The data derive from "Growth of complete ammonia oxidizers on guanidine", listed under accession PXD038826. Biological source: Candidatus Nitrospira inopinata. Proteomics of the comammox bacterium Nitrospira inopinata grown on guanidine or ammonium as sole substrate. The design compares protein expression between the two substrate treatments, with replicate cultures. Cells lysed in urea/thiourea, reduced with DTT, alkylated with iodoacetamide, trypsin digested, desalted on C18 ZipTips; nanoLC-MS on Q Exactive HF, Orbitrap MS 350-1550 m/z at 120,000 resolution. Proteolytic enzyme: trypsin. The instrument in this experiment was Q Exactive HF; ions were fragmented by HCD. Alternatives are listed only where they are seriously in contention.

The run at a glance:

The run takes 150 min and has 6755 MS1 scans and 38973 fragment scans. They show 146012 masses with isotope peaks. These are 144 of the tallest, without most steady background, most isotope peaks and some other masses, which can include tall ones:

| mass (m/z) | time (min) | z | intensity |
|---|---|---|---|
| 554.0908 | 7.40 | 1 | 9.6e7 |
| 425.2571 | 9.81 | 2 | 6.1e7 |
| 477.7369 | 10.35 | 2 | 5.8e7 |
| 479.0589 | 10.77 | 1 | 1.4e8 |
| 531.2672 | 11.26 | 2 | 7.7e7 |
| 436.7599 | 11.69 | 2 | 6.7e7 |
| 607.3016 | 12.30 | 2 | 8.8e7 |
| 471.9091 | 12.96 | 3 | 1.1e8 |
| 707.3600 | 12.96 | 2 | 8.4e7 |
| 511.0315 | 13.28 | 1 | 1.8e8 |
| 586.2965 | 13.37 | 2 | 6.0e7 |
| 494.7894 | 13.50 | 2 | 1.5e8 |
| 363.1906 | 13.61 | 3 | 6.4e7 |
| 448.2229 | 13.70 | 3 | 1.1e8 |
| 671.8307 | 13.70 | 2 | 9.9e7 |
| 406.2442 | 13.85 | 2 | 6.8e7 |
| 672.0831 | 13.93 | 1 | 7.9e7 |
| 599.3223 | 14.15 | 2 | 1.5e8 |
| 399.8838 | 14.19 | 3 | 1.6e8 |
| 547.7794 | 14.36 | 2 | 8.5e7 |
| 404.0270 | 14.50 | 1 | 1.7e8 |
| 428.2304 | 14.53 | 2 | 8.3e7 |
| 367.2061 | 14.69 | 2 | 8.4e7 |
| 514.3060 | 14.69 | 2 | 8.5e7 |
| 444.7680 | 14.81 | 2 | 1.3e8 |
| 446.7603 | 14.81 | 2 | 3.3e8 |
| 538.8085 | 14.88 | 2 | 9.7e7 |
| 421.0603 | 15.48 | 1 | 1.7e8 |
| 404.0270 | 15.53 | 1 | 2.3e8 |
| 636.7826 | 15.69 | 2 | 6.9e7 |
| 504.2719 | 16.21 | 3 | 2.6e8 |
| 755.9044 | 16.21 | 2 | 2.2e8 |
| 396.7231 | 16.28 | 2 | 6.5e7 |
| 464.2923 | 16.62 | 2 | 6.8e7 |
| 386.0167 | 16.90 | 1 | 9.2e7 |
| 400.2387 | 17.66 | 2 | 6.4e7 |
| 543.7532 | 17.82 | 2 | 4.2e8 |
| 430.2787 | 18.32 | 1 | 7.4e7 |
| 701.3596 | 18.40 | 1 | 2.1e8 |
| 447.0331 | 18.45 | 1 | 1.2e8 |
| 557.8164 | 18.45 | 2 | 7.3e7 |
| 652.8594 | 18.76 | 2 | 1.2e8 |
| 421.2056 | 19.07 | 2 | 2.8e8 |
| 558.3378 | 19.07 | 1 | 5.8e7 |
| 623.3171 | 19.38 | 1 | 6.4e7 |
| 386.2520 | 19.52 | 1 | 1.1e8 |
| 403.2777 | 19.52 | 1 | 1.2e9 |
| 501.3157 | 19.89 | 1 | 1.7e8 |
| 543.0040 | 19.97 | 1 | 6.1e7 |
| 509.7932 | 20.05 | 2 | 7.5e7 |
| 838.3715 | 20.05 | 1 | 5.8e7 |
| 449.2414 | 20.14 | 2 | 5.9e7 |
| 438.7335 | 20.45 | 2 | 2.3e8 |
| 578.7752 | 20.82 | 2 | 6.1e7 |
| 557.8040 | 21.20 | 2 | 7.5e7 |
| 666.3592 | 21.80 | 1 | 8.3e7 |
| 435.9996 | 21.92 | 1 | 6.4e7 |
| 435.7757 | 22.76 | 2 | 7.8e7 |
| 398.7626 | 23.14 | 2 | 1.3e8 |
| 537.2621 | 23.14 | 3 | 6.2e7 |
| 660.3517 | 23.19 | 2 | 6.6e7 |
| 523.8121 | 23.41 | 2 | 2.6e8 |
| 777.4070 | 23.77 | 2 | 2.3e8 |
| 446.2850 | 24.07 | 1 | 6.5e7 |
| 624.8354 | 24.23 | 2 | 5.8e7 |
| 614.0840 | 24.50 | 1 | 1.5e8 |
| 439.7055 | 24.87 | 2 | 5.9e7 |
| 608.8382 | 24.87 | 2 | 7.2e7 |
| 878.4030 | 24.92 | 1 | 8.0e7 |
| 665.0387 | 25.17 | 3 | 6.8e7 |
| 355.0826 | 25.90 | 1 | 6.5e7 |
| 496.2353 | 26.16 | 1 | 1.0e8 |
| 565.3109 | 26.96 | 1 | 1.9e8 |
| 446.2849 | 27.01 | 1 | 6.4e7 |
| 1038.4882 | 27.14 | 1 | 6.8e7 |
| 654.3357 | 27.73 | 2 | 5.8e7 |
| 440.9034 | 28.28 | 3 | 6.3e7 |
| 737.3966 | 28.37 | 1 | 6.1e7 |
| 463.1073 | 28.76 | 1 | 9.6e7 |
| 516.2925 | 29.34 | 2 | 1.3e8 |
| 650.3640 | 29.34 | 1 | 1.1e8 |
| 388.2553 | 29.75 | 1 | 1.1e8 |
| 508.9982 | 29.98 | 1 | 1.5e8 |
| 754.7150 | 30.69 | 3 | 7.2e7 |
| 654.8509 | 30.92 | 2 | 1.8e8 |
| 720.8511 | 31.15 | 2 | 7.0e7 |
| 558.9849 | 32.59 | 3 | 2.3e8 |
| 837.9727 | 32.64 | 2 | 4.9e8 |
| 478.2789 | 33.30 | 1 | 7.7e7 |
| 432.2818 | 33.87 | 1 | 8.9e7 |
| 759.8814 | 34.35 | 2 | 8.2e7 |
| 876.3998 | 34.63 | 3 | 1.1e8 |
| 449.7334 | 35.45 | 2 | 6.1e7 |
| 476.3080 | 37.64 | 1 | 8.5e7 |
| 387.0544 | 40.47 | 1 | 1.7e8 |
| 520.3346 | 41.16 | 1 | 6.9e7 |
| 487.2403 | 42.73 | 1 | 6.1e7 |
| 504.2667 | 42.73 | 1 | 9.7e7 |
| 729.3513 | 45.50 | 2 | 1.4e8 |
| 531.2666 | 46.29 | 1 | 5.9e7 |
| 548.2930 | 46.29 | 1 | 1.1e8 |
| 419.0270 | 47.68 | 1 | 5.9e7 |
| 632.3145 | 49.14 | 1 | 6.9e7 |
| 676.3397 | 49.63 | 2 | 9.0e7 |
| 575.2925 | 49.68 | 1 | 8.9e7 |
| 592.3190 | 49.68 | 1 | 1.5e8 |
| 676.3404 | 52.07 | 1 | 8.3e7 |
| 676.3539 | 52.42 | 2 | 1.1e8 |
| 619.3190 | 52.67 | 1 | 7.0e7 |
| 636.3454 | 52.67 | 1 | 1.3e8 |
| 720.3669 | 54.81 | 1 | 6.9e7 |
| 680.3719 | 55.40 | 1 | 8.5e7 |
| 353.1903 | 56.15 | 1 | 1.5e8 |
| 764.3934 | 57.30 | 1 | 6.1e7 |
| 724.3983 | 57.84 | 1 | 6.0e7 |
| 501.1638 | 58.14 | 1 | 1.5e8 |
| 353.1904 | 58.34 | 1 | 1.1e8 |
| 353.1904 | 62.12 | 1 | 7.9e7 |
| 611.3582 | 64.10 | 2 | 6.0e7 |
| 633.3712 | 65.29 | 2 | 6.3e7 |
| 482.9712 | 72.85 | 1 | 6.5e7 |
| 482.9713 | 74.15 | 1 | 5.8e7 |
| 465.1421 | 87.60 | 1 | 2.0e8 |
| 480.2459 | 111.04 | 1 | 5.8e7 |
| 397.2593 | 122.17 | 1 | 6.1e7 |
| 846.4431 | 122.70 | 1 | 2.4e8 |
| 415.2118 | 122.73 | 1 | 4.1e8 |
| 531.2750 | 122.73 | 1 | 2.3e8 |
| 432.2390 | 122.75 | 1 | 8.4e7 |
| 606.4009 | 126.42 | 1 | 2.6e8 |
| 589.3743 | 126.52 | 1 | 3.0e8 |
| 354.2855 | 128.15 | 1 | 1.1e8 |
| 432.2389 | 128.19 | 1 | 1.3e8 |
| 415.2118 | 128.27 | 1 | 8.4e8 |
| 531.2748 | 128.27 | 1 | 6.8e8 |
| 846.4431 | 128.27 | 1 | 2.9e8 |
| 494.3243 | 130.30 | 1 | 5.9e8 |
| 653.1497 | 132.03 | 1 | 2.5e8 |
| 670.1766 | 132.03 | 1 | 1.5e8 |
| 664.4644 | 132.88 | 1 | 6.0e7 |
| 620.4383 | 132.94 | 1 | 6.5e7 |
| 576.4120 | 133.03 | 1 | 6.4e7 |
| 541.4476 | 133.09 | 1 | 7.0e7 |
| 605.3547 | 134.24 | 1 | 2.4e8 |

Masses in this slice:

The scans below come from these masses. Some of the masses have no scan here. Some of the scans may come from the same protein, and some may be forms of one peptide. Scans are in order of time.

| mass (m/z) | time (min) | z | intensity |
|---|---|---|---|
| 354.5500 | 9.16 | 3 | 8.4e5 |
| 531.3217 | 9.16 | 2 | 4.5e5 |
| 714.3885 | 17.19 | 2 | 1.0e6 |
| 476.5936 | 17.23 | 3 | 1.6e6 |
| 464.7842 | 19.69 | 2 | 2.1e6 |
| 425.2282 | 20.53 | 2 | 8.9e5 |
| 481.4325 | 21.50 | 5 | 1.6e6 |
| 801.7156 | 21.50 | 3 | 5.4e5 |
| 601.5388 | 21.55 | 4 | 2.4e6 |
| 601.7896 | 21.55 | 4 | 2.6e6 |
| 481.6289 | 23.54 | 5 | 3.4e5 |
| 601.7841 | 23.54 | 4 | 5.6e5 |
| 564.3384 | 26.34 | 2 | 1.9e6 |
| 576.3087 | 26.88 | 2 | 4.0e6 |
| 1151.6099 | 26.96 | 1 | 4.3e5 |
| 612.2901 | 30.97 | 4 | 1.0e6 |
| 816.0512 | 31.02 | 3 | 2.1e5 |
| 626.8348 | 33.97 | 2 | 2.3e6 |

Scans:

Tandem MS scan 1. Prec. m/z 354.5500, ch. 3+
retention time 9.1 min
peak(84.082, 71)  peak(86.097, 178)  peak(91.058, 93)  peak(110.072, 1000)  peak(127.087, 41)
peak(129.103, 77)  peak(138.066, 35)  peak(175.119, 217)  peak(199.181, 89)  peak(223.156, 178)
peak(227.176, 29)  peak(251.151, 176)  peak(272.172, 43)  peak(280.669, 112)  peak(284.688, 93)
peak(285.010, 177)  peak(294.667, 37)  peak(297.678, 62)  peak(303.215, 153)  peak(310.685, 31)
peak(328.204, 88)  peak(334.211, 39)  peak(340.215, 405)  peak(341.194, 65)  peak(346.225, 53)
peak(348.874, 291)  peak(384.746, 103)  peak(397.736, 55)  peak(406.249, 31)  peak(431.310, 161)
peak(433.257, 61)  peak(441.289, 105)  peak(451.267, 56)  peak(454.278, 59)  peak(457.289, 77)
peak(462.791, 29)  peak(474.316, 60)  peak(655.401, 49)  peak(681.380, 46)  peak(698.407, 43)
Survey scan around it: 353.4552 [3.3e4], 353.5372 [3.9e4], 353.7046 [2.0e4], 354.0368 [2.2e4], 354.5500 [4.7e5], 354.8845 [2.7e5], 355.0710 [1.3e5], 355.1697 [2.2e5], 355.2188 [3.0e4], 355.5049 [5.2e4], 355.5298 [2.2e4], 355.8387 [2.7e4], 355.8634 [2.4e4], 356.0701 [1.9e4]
Best match: HLLSHK(carb)KR
Conf.: highly likely, 85%
Not ruled out: HLLSHKK(carb)R [less likely, 5%]
The peaks do not settle the modification site.
Peak assignments (first sequence): 84.082 is Imm-K-NH3 | 86.097 is Imm-L/I | 110.072 is Imm-H | 175.119 is y1 | 199.181 is internal LL-CO | 223.156 is a2 | 227.176 is internal LL | 251.151 is b2 | 294.667 is b5 2+ | 297.678 is y4-NH3 2+ | 303.215 is y2 | 341.194 is y5-NH3 2+ | 346.225 is b3-H2O | 348.874 is precursor-NH3 3+ | 397.736 is y6-NH3 2+ | 406.249 is y6 2+ | 433.257 is b4-H2O | 451.267 is b4 | 454.278 is y7-NH3 2+ | 457.289 is y3-NH3 | 462.791 is y7 2+ | 474.316 is y3 | 681.380 is y5-NH3 | 698.407 is y5

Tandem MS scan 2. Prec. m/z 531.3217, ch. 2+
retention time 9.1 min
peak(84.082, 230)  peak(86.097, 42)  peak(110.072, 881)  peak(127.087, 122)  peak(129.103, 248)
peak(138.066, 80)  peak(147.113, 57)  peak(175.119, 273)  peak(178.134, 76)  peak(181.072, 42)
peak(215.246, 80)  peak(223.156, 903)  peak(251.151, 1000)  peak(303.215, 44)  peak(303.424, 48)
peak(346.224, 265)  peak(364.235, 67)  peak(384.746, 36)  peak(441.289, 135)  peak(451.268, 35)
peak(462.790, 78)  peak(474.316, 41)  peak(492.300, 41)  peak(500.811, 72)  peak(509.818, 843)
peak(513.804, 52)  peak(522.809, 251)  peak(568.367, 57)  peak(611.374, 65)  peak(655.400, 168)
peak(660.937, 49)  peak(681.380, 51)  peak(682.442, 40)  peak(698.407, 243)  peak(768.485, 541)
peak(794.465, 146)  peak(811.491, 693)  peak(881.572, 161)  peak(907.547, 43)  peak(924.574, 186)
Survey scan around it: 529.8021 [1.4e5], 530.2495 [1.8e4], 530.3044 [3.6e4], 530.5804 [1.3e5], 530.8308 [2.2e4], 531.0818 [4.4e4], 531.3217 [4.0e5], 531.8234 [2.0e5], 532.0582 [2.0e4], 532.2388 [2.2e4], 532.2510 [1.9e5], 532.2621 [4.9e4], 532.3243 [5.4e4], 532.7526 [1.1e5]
Same neutral mass as scan 1, at another charge and at about the same time. Recurring here: scan 1's b2, b4, y1, y2, y3, y5 and y7 2+.
Best match: HLLSHK(carb)KR
Conf.: more likely than not, 80%
Not ruled out: HLLSHKK(carb)R [less likely, 10%]
The peaks do not settle the modification site.
Peak assignments (first sequence): 84.082 is Imm-K-NH3 | 86.097 is Imm-L/I | 110.072 is Imm-H | 175.119 is y1 | 223.156 is a2 | 251.151 is b2 | 303.215 is y2 | 346.224 is b3-H2O | 364.235 is b3 | 451.268 is b4 | 462.790 is y7 2+ | 474.316 is y3 | 522.809 is precursor-NH3 2+ | 611.374 is y4 | 681.380 is y5-NH3 | 698.407 is y5 | 794.465 is y6-NH3 | 811.491 is y6 | 907.547 is y7-NH3 | 924.574 is y7

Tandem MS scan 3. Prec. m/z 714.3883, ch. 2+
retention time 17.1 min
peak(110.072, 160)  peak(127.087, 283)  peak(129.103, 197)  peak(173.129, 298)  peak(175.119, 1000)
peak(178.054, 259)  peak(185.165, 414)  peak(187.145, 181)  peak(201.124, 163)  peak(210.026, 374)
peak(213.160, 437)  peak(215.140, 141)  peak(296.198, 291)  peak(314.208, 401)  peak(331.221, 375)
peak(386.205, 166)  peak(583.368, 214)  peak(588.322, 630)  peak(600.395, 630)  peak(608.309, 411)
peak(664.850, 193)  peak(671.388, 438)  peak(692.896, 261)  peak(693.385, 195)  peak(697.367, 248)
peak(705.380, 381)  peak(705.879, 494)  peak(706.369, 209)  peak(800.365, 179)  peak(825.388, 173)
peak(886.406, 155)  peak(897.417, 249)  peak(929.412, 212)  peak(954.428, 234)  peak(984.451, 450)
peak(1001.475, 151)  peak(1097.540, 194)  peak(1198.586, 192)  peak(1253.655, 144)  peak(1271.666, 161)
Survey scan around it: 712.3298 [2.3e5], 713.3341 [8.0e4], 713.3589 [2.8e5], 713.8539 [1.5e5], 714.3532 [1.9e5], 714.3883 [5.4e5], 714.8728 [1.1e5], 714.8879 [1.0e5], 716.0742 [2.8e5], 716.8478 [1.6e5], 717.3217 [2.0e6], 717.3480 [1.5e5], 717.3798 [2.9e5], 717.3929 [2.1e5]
Best match: VLTISGGPDQERR
Conf.: almost certain, 99%
Not ruled out: none found
Peak assignments: 173.129 is internal IS-CO | 175.119 is y1 | 185.165 is a2 | 187.145 is internal LT-CO | 201.124 is internal IS | 213.160 is b2 | 215.140 is internal LT | 296.198 is b3-H2O | 314.208 is b3 | 331.221 is y2 | 588.322 is y4 | 608.309 is y11 2+ | 664.850 is y12 2+ | 705.380 is precursor-H2O 2+ | 705.879 is precursor-NH3 2+ | 897.417 is y8-NH3 | 984.451 is y9-NH3 | 1001.475 is y9 | 1097.540 is b11 | 1198.586 is y11-NH3 | 1253.655 is b12

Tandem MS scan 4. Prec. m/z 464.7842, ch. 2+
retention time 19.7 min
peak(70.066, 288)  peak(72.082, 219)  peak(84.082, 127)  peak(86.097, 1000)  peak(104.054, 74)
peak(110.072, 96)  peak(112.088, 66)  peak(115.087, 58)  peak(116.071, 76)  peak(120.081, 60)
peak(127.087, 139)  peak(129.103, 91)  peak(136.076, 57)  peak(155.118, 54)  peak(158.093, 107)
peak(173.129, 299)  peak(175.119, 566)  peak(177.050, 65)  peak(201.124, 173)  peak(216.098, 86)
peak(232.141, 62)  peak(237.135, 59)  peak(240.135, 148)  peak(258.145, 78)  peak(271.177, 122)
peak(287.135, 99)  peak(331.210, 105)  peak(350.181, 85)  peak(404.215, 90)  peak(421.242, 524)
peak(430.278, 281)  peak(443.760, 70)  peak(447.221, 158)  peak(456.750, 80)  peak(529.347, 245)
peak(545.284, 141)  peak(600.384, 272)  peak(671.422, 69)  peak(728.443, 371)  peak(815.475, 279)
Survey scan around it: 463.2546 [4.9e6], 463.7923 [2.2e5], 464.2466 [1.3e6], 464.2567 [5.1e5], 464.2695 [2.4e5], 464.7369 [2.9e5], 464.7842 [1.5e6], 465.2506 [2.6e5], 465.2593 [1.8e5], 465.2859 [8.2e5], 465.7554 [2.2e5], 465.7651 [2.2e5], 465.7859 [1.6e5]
Best match: LSGAAVVVGR
Conf.: almost certain, 99%
Not ruled out: none found
Peak assignments: 72.082 is Imm-V | 86.097 is Imm-L/I | 112.088 is Imm-R-NH3 | 158.093 is y1-NH3 | 173.129 is a2 | 175.119 is y1 | 201.124 is b2 | 216.098 is internal SGA | 232.141 is y2 | 240.135 is b3-H2O | 258.145 is b3 | 287.135 is internal SGAA | 331.210 is y3 | 430.278 is y4 | 529.347 is y5 | 600.384 is y6 | 671.422 is y7 | 728.443 is y8 | 815.475 is y9

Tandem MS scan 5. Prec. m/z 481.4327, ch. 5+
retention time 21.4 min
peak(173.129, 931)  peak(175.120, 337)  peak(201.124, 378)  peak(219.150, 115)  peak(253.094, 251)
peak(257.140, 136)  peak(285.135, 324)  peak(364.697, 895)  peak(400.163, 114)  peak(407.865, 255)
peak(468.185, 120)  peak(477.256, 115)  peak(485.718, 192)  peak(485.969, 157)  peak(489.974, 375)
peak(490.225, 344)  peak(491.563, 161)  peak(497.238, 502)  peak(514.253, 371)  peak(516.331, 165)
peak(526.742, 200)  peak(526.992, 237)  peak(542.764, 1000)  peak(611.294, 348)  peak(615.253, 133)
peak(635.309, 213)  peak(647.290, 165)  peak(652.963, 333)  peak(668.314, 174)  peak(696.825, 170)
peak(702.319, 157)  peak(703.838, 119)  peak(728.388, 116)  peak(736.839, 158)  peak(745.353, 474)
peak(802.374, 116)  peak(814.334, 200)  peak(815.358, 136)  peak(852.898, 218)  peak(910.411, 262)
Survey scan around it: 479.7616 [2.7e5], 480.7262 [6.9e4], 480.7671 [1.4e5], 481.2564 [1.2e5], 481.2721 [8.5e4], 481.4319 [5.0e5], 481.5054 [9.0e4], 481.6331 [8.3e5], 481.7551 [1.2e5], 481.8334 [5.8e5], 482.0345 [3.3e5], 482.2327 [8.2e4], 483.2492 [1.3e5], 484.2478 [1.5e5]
Best match: VTVFHDTNPGNHGPSDSFYRR
Conf.: almost certain, 99%
Not ruled out: none found
Peak assignments: 173.129 is a2 | 175.120 is y1 | 201.124 is b2 | 253.094 is internal HD | 257.140 is internal FH-CO | 285.135 is internal FH | 364.697 is y5 2+ | 400.163 is internal FHD | 407.865 is y10 3+ | 468.185 is internal HDTN | 477.256 is y3-NH3 | 497.238 is y13 3+ | 514.253 is y8 2+ | 542.764 is y9 2+ | 611.294 is y10 2+ | 652.963 is y17 3+ | 668.314 is y11 2+ | 696.825 is y12 2+ | 728.388 is y5 | 736.839 is y13-NH3 2+ | 745.353 is y13 2+ | 802.374 is y14 2+ | 852.898 is y15 2+ | 910.411 is y16 2+

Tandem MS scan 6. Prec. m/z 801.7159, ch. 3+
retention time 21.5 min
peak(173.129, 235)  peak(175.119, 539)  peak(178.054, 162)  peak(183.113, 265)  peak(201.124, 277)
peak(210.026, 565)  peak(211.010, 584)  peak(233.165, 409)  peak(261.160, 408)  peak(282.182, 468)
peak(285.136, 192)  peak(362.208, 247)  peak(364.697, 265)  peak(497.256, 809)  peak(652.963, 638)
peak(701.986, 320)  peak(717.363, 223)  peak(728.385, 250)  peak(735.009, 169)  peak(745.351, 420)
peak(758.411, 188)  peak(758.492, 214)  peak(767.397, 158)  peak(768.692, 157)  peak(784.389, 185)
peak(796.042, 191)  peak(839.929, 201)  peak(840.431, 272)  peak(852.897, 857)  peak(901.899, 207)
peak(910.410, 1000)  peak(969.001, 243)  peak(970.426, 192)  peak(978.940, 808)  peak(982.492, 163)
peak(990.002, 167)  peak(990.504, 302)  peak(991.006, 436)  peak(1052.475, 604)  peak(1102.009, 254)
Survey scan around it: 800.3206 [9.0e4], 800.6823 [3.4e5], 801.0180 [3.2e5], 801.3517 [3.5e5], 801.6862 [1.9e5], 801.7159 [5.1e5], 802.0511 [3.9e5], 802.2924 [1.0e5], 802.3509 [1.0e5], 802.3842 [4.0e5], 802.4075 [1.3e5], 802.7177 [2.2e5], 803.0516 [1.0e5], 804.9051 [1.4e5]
The same neutral mass as scan 5, in a different charge state and at about the same time. Recurring here: that scan's b2, y1, y5, y5 2+, y13 2+, y15 2+ and y16 2+.
Best match: VTVFHDTNPGNHGPSDSFYRR
Conf.: highly likely, 90%
Not ruled out: none found
Peak assignments: 173.129 is a2 | 175.119 is y1 | 183.113 is b2-H2O | 201.124 is b2 | 282.182 is b3-H2O | 285.136 is internal FH | 364.697 is y5 2+ | 701.986 is y18 3+ | 728.385 is y5 | 735.009 is y19 3+ | 745.351 is y13 2+ | 768.692 is y20 3+ | 796.042 is precursor-NH3 3+ | 852.897 is y15 2+ | 901.899 is y16-NH3 2+ | 910.410 is y16 2+ | 970.426 is y17-NH3 2+ | 978.940 is y17 2+ | 1052.475 is y18 2+ | 1102.009 is y19 2+

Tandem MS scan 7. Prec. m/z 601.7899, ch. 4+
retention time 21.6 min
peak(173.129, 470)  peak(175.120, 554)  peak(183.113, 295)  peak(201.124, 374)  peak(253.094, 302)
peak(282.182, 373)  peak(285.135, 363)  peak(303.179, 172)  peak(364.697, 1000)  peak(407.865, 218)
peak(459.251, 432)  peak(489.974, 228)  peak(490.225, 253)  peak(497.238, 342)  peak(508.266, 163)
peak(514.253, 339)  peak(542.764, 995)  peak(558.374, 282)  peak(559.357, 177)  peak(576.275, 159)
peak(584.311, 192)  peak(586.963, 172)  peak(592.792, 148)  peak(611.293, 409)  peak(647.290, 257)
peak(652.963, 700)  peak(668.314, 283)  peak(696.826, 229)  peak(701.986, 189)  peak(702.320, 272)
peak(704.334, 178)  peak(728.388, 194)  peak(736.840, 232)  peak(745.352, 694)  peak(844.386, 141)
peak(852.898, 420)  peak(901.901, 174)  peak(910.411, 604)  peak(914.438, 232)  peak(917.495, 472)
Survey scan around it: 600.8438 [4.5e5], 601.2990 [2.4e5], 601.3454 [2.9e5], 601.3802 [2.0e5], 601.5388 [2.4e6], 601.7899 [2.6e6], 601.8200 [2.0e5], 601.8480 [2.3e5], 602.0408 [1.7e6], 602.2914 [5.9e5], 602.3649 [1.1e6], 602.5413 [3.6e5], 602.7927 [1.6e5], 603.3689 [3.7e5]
Best match: VTVFHDTNPGNHGPSDSFYRR as its M+1 isotope
Conf.: almost certain, 99%
Not ruled out: none found
Peak assignments: 173.129 is a2 | 175.120 is y1 | 183.113 is b2-H2O | 201.124 is b2 | 253.094 is internal HD | 282.182 is b3-H2O | 285.135 is internal FH | 364.697 is y5 2+ | 407.865 is y10 3+ | 497.238 is y13 3+ | 514.253 is y8 2+ | 542.764 is y9 2+ | 611.293 is y10 2+ | 652.963 is y17 3+ | 668.314 is y11 2+ | 696.826 is y12 2+ | 701.986 is y18 3+ | 702.320 is y18 3+ M+1 | 728.388 is y5 | 736.840 is y13-NH3 2+ | 745.352 is y13 2+ | 844.386 is y15-NH3 2+ | 852.898 is y15 2+ | 901.901 is y16-NH3 2+ | 910.411 is y16 2+ | 914.438 is b8

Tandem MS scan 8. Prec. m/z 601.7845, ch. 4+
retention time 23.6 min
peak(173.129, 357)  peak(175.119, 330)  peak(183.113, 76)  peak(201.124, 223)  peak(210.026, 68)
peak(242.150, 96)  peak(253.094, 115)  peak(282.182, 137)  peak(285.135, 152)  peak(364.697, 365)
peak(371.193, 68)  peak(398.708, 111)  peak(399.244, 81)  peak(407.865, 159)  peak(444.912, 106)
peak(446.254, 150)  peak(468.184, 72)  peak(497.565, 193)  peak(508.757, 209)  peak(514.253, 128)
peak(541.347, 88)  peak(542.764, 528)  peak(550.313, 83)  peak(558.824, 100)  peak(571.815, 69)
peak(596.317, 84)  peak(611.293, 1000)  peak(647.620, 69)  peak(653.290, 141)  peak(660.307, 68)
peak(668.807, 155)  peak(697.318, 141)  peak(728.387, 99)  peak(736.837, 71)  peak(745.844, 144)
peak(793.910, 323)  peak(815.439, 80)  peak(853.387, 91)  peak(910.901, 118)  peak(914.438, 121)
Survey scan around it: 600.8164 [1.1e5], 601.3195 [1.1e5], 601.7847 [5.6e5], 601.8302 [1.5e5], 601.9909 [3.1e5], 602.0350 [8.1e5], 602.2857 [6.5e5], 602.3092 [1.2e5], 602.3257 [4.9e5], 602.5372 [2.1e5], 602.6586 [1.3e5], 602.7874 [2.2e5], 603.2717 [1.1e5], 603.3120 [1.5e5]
Relative to scan 5, this peptide measures about 0.98 Da heavier. Shared peaks include that scan's b2, y1, y5, y5 2+, y8 2+, y9 2+, y10 2+ and y10 3+. Shifted by that mass, divided by the ion's charge: scan 5's y11 2+ to 668.807, y12 2+ to 697.318, y13 2+ to 745.844, y13 3+ to 497.565, y15 2+ to 853.387.
Best match: VTVFHDTNPGN(deam)HGPSDSFYRR
Conf.: almost certain, 99%
Not ruled out: none found
Peak assignments: 173.129 is a2 | 175.119 is y1 | 183.113 is b2-H2O | 201.124 is b2 | 253.094 is internal HD | 282.182 is b3-H2O | 285.135 is internal FH | 364.697 is y5 2+ | 407.865 is y10 3+ | 468.184 is internal HDTN | 497.565 is y13 3+ | 514.253 is y8 2+ | 542.764 is y9 2+ | 611.293 is y10 2+ | 653.290 is y17 3+ | 668.807 is y11 2+ | 697.318 is y12 2+ | 728.387 is y5 | 736.837 is y13-H2O 2+ | 745.844 is y13 2+ | 853.387 is y15 2+ | 910.901 is y16 2+ | 914.438 is b8

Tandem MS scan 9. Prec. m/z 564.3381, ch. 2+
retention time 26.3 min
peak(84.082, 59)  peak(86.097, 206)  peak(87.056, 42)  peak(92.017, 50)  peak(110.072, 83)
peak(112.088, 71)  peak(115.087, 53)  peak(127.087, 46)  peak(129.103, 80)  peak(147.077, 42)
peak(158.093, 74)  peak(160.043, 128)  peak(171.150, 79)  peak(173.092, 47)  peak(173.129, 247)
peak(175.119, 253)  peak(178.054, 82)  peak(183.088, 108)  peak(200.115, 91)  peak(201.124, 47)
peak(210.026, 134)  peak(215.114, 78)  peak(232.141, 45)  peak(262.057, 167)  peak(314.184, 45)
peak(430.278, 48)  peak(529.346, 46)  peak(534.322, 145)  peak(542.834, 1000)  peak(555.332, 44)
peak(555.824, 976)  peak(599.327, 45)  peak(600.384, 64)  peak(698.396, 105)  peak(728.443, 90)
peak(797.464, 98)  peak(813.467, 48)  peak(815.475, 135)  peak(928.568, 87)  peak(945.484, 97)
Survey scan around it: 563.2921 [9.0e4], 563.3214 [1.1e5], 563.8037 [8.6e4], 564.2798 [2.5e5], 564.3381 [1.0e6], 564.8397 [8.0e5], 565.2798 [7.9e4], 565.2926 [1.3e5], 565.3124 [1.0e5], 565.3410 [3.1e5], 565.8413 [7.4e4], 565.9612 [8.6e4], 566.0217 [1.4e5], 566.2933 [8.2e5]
Compared with scan 4, the neutral mass is about 199.11 Da heavier. Shared peaks include that scan's y1, y2, y4, y5, y6, y8 and y9.
Best match: (carb)-RLSGAAVVVGR
Conf.: highly likely, 90%
Not ruled out: none found
Peak assignments: 86.097 is Imm-L/I | 112.088 is Imm-R-NH3 | 158.093 is y1-NH3 | 173.129 is internal LS-CO | 175.119 is y1 | 200.115 is b1 | 201.124 is internal LS | 215.114 is y2-NH3 | 232.141 is y2 | 314.184 is y3-NH3 | 430.278 is y4 | 529.346 is y5 | 555.332 is precursor-H2O 2+ | 555.824 is precursor-NH3 2+ | 599.327 is b6 | 600.384 is y6 | 698.396 is b7 | 728.443 is y8 | 797.464 is b8 | 815.475 is y9 | 928.568 is y10

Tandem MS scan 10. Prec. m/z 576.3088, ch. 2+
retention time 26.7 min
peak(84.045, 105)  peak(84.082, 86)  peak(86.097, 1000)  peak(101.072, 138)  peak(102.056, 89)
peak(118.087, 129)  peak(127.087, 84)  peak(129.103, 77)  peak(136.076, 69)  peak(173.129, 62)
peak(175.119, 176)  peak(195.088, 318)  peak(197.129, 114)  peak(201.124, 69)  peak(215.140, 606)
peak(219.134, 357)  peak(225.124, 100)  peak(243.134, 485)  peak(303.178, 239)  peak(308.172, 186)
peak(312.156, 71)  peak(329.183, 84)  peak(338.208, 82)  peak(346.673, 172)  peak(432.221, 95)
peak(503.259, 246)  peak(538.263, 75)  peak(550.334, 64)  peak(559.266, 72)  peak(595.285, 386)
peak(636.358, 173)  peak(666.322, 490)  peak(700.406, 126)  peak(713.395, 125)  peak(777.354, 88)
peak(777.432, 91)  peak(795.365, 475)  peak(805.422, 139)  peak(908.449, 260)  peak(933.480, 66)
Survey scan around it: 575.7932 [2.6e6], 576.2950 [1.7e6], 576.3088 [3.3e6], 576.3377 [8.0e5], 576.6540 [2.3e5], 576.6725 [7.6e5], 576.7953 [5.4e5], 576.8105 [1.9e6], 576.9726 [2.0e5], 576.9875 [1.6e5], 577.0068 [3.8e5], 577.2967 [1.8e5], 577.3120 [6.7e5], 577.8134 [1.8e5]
Best match: GHITEGPLQTV
Conf.: almost certain, 99%
Not ruled out: none found
Peak assignments: 84.045 is Imm-E-H2O | 86.097 is Imm-L/I | 101.072 is Imm-Q | 102.056 is Imm-E | 118.087 is y1 | 195.088 is b2 | 201.124 is y2-H2O | 219.134 is y2 | 308.172 is b3 | 329.183 is y3-H2O | 346.673 is b7 2+ | 538.263 is b5 | 595.285 is b6 | 777.432 is a8 | 805.422 is b8 | 933.480 is b9

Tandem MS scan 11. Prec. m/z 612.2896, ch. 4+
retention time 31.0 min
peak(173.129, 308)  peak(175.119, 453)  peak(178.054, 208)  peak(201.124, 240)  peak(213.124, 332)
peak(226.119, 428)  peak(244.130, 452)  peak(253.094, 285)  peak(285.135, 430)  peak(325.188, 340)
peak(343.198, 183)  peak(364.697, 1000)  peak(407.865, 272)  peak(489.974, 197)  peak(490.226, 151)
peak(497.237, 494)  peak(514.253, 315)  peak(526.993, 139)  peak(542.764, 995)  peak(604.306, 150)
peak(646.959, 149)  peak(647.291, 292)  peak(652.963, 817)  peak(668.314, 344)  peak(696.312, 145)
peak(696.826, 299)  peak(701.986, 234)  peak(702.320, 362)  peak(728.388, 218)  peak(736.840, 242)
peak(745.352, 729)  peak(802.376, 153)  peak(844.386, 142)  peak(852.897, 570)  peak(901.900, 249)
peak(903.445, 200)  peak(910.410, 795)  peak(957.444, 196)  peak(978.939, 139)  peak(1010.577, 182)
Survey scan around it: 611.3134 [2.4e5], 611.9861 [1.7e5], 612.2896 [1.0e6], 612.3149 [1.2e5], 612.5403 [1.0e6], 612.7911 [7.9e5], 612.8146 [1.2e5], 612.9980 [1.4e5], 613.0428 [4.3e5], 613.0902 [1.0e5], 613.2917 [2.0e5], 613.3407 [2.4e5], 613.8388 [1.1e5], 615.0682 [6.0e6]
Relative to scan 5, this peptide measures about 43.00 Da heavier. Recurring here: that scan's y10 3+, y11 2+, y12 2+, y13 2+, y13 3+, y15 2+, y16 2+ and y17 3+. Shifted by that mass: that scan's b2 to 244.130.
Best match: (carb)-VTVFHDTNPGNHGPSDSFYRR
Conf.: highly likely, 90%
Not ruled out: none found
Peak assignments: 173.129 is internal TV-CO | 175.119 is y1 | 201.124 is internal TV | 226.119 is b2-H2O | 244.130 is b2 | 253.094 is internal HD | 285.135 is internal FH | 325.188 is b3-H2O | 343.198 is b3 | 364.697 is y5 2+ | 407.865 is y10 3+ | 497.237 is y13 3+ | 514.253 is y8 2+ | 542.764 is y9 2+ | 652.963 is y17 3+ | 668.314 is y11 2+ | 696.826 is y12 2+ | 701.986 is y18 3+ | 702.320 is y18 3+ M+1 | 728.388 is y5 | 736.840 is y13-NH3 2+ | 745.352 is y13 2+ | 802.376 is b15 2+ | 844.386 is y15-NH3 2+ | 852.897 is y15 2+ | 901.900 is y16-NH3 2+ | 910.410 is y16 2+ | 957.444 is b8 | 978.939 is y17 2+

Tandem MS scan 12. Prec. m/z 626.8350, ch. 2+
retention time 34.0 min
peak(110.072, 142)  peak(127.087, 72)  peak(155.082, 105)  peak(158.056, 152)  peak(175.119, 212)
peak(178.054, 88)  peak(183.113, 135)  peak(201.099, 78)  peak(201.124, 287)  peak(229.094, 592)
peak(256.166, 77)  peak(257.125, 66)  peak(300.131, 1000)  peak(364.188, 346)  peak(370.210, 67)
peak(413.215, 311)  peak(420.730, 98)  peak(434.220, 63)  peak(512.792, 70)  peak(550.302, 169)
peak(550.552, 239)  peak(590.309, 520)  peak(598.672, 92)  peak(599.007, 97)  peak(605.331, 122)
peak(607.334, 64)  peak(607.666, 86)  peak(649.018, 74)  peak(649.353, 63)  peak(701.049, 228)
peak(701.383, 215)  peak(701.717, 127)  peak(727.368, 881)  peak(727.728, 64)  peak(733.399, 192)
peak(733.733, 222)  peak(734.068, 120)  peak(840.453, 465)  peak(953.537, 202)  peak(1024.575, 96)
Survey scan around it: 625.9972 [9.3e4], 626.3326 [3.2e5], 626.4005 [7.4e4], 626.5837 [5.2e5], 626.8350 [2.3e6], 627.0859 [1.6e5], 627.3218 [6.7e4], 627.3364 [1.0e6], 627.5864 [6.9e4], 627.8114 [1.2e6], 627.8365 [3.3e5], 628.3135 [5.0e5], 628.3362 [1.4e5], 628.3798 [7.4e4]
Best match: (carb)-GGAALIHGVQMR
Conf.: highly likely, 85%
Not ruled out: none found
Peak assignments: 110.072 is Imm-H | 158.056 is b2 | 175.119 is y1 | 201.099 is a3 | 229.094 is b3 | 256.166 is internal AAL | 300.131 is b4 | 364.188 is y6 2+ | 413.215 is b5 | 420.730 is y7 2+ | 434.220 is y3 | 512.792 is y9 2+ | 590.309 is y5 | 727.368 is y6 | 840.453 is y7 | 953.537 is y8 | 1024.575 is y9

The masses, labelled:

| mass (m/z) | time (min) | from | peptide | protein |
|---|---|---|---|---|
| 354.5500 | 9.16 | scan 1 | HLLSHK(carb)KR (site uncertain) | rpmI |
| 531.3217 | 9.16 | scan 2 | HLLSHK(carb)KR (site uncertain) | rpmI |
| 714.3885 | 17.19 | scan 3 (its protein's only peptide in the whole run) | VLTISGGPDQERR | Uncharacterized protein (A0A0S4KZG5) (rests on one peptide) |
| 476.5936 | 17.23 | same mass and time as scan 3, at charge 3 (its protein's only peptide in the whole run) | VLTISGGPDQERR | Uncharacterized protein (A0A0S4KZG5) (rests on one peptide) |
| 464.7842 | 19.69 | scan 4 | LSGAAVVVGR | rpmI |
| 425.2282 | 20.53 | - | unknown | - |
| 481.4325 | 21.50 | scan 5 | VTVFHDTNPGNHGPSDSFYRR | DUF3108 domain-containing protein (A0A0S4KXK9) |
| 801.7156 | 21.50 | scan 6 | VTVFHDTNPGNHGPSDSFYRR | DUF3108 domain-containing protein (A0A0S4KXK9) |
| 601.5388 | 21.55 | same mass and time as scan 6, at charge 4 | VTVFHDTNPGNHGPSDSFYRR | DUF3108 domain-containing protein (A0A0S4KXK9) |
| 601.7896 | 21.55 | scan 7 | VTVFHDTNPGNHGPSDSFYRR as its M+1 isotope | DUF3108 domain-containing protein (A0A0S4KXK9) |
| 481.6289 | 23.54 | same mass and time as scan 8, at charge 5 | VTVFHDTNPGN(deam)HGPSDSFYRR | DUF3108 domain-containing protein (A0A0S4KXK9) |
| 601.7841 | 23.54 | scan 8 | VTVFHDTNPGN(deam)HGPSDSFYRR | DUF3108 domain-containing protein (A0A0S4KXK9) |
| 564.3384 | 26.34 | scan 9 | (carb)-RLSGAAVVVGR | rpmI |
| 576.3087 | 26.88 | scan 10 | GHITEGPLQTV | DUF3108 domain-containing protein (A0A0S4KXK9) |
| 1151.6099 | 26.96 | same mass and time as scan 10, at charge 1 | GHITEGPLQTV | DUF3108 domain-containing protein (A0A0S4KXK9) |
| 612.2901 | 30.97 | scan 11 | (carb)-VTVFHDTNPGNHGPSDSFYRR | DUF3108 domain-containing protein (A0A0S4KXK9) |
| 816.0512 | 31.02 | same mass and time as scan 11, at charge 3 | (carb)-VTVFHDTNPGNHGPSDSFYRR | DUF3108 domain-containing protein (A0A0S4KXK9) |
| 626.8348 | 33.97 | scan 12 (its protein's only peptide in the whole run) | (carb)-GGAALIHGVQMR | 4-carboxymuconolactone decarboxylase (A0A0S4KXQ1) (rests on one peptide) |

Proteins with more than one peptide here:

- Scans 1, 2, 4 and 9: 3 peptides of Large ribosomal subunit protein bL35 (rpmI, A0A0S4KX79, Candidatus Nitrospira). These scans cover residues 30-37 and 42-52 of its 63 residues.
- Scans 5, 6, 7, 8, 10 and 11: 2 peptides of DUF3108 domain-containing protein (NITINOP_2239, A0A0S4KXK9, Candidatus Nitrospira). These scans cover residues 54-64 and 86-106 of its 258 residues.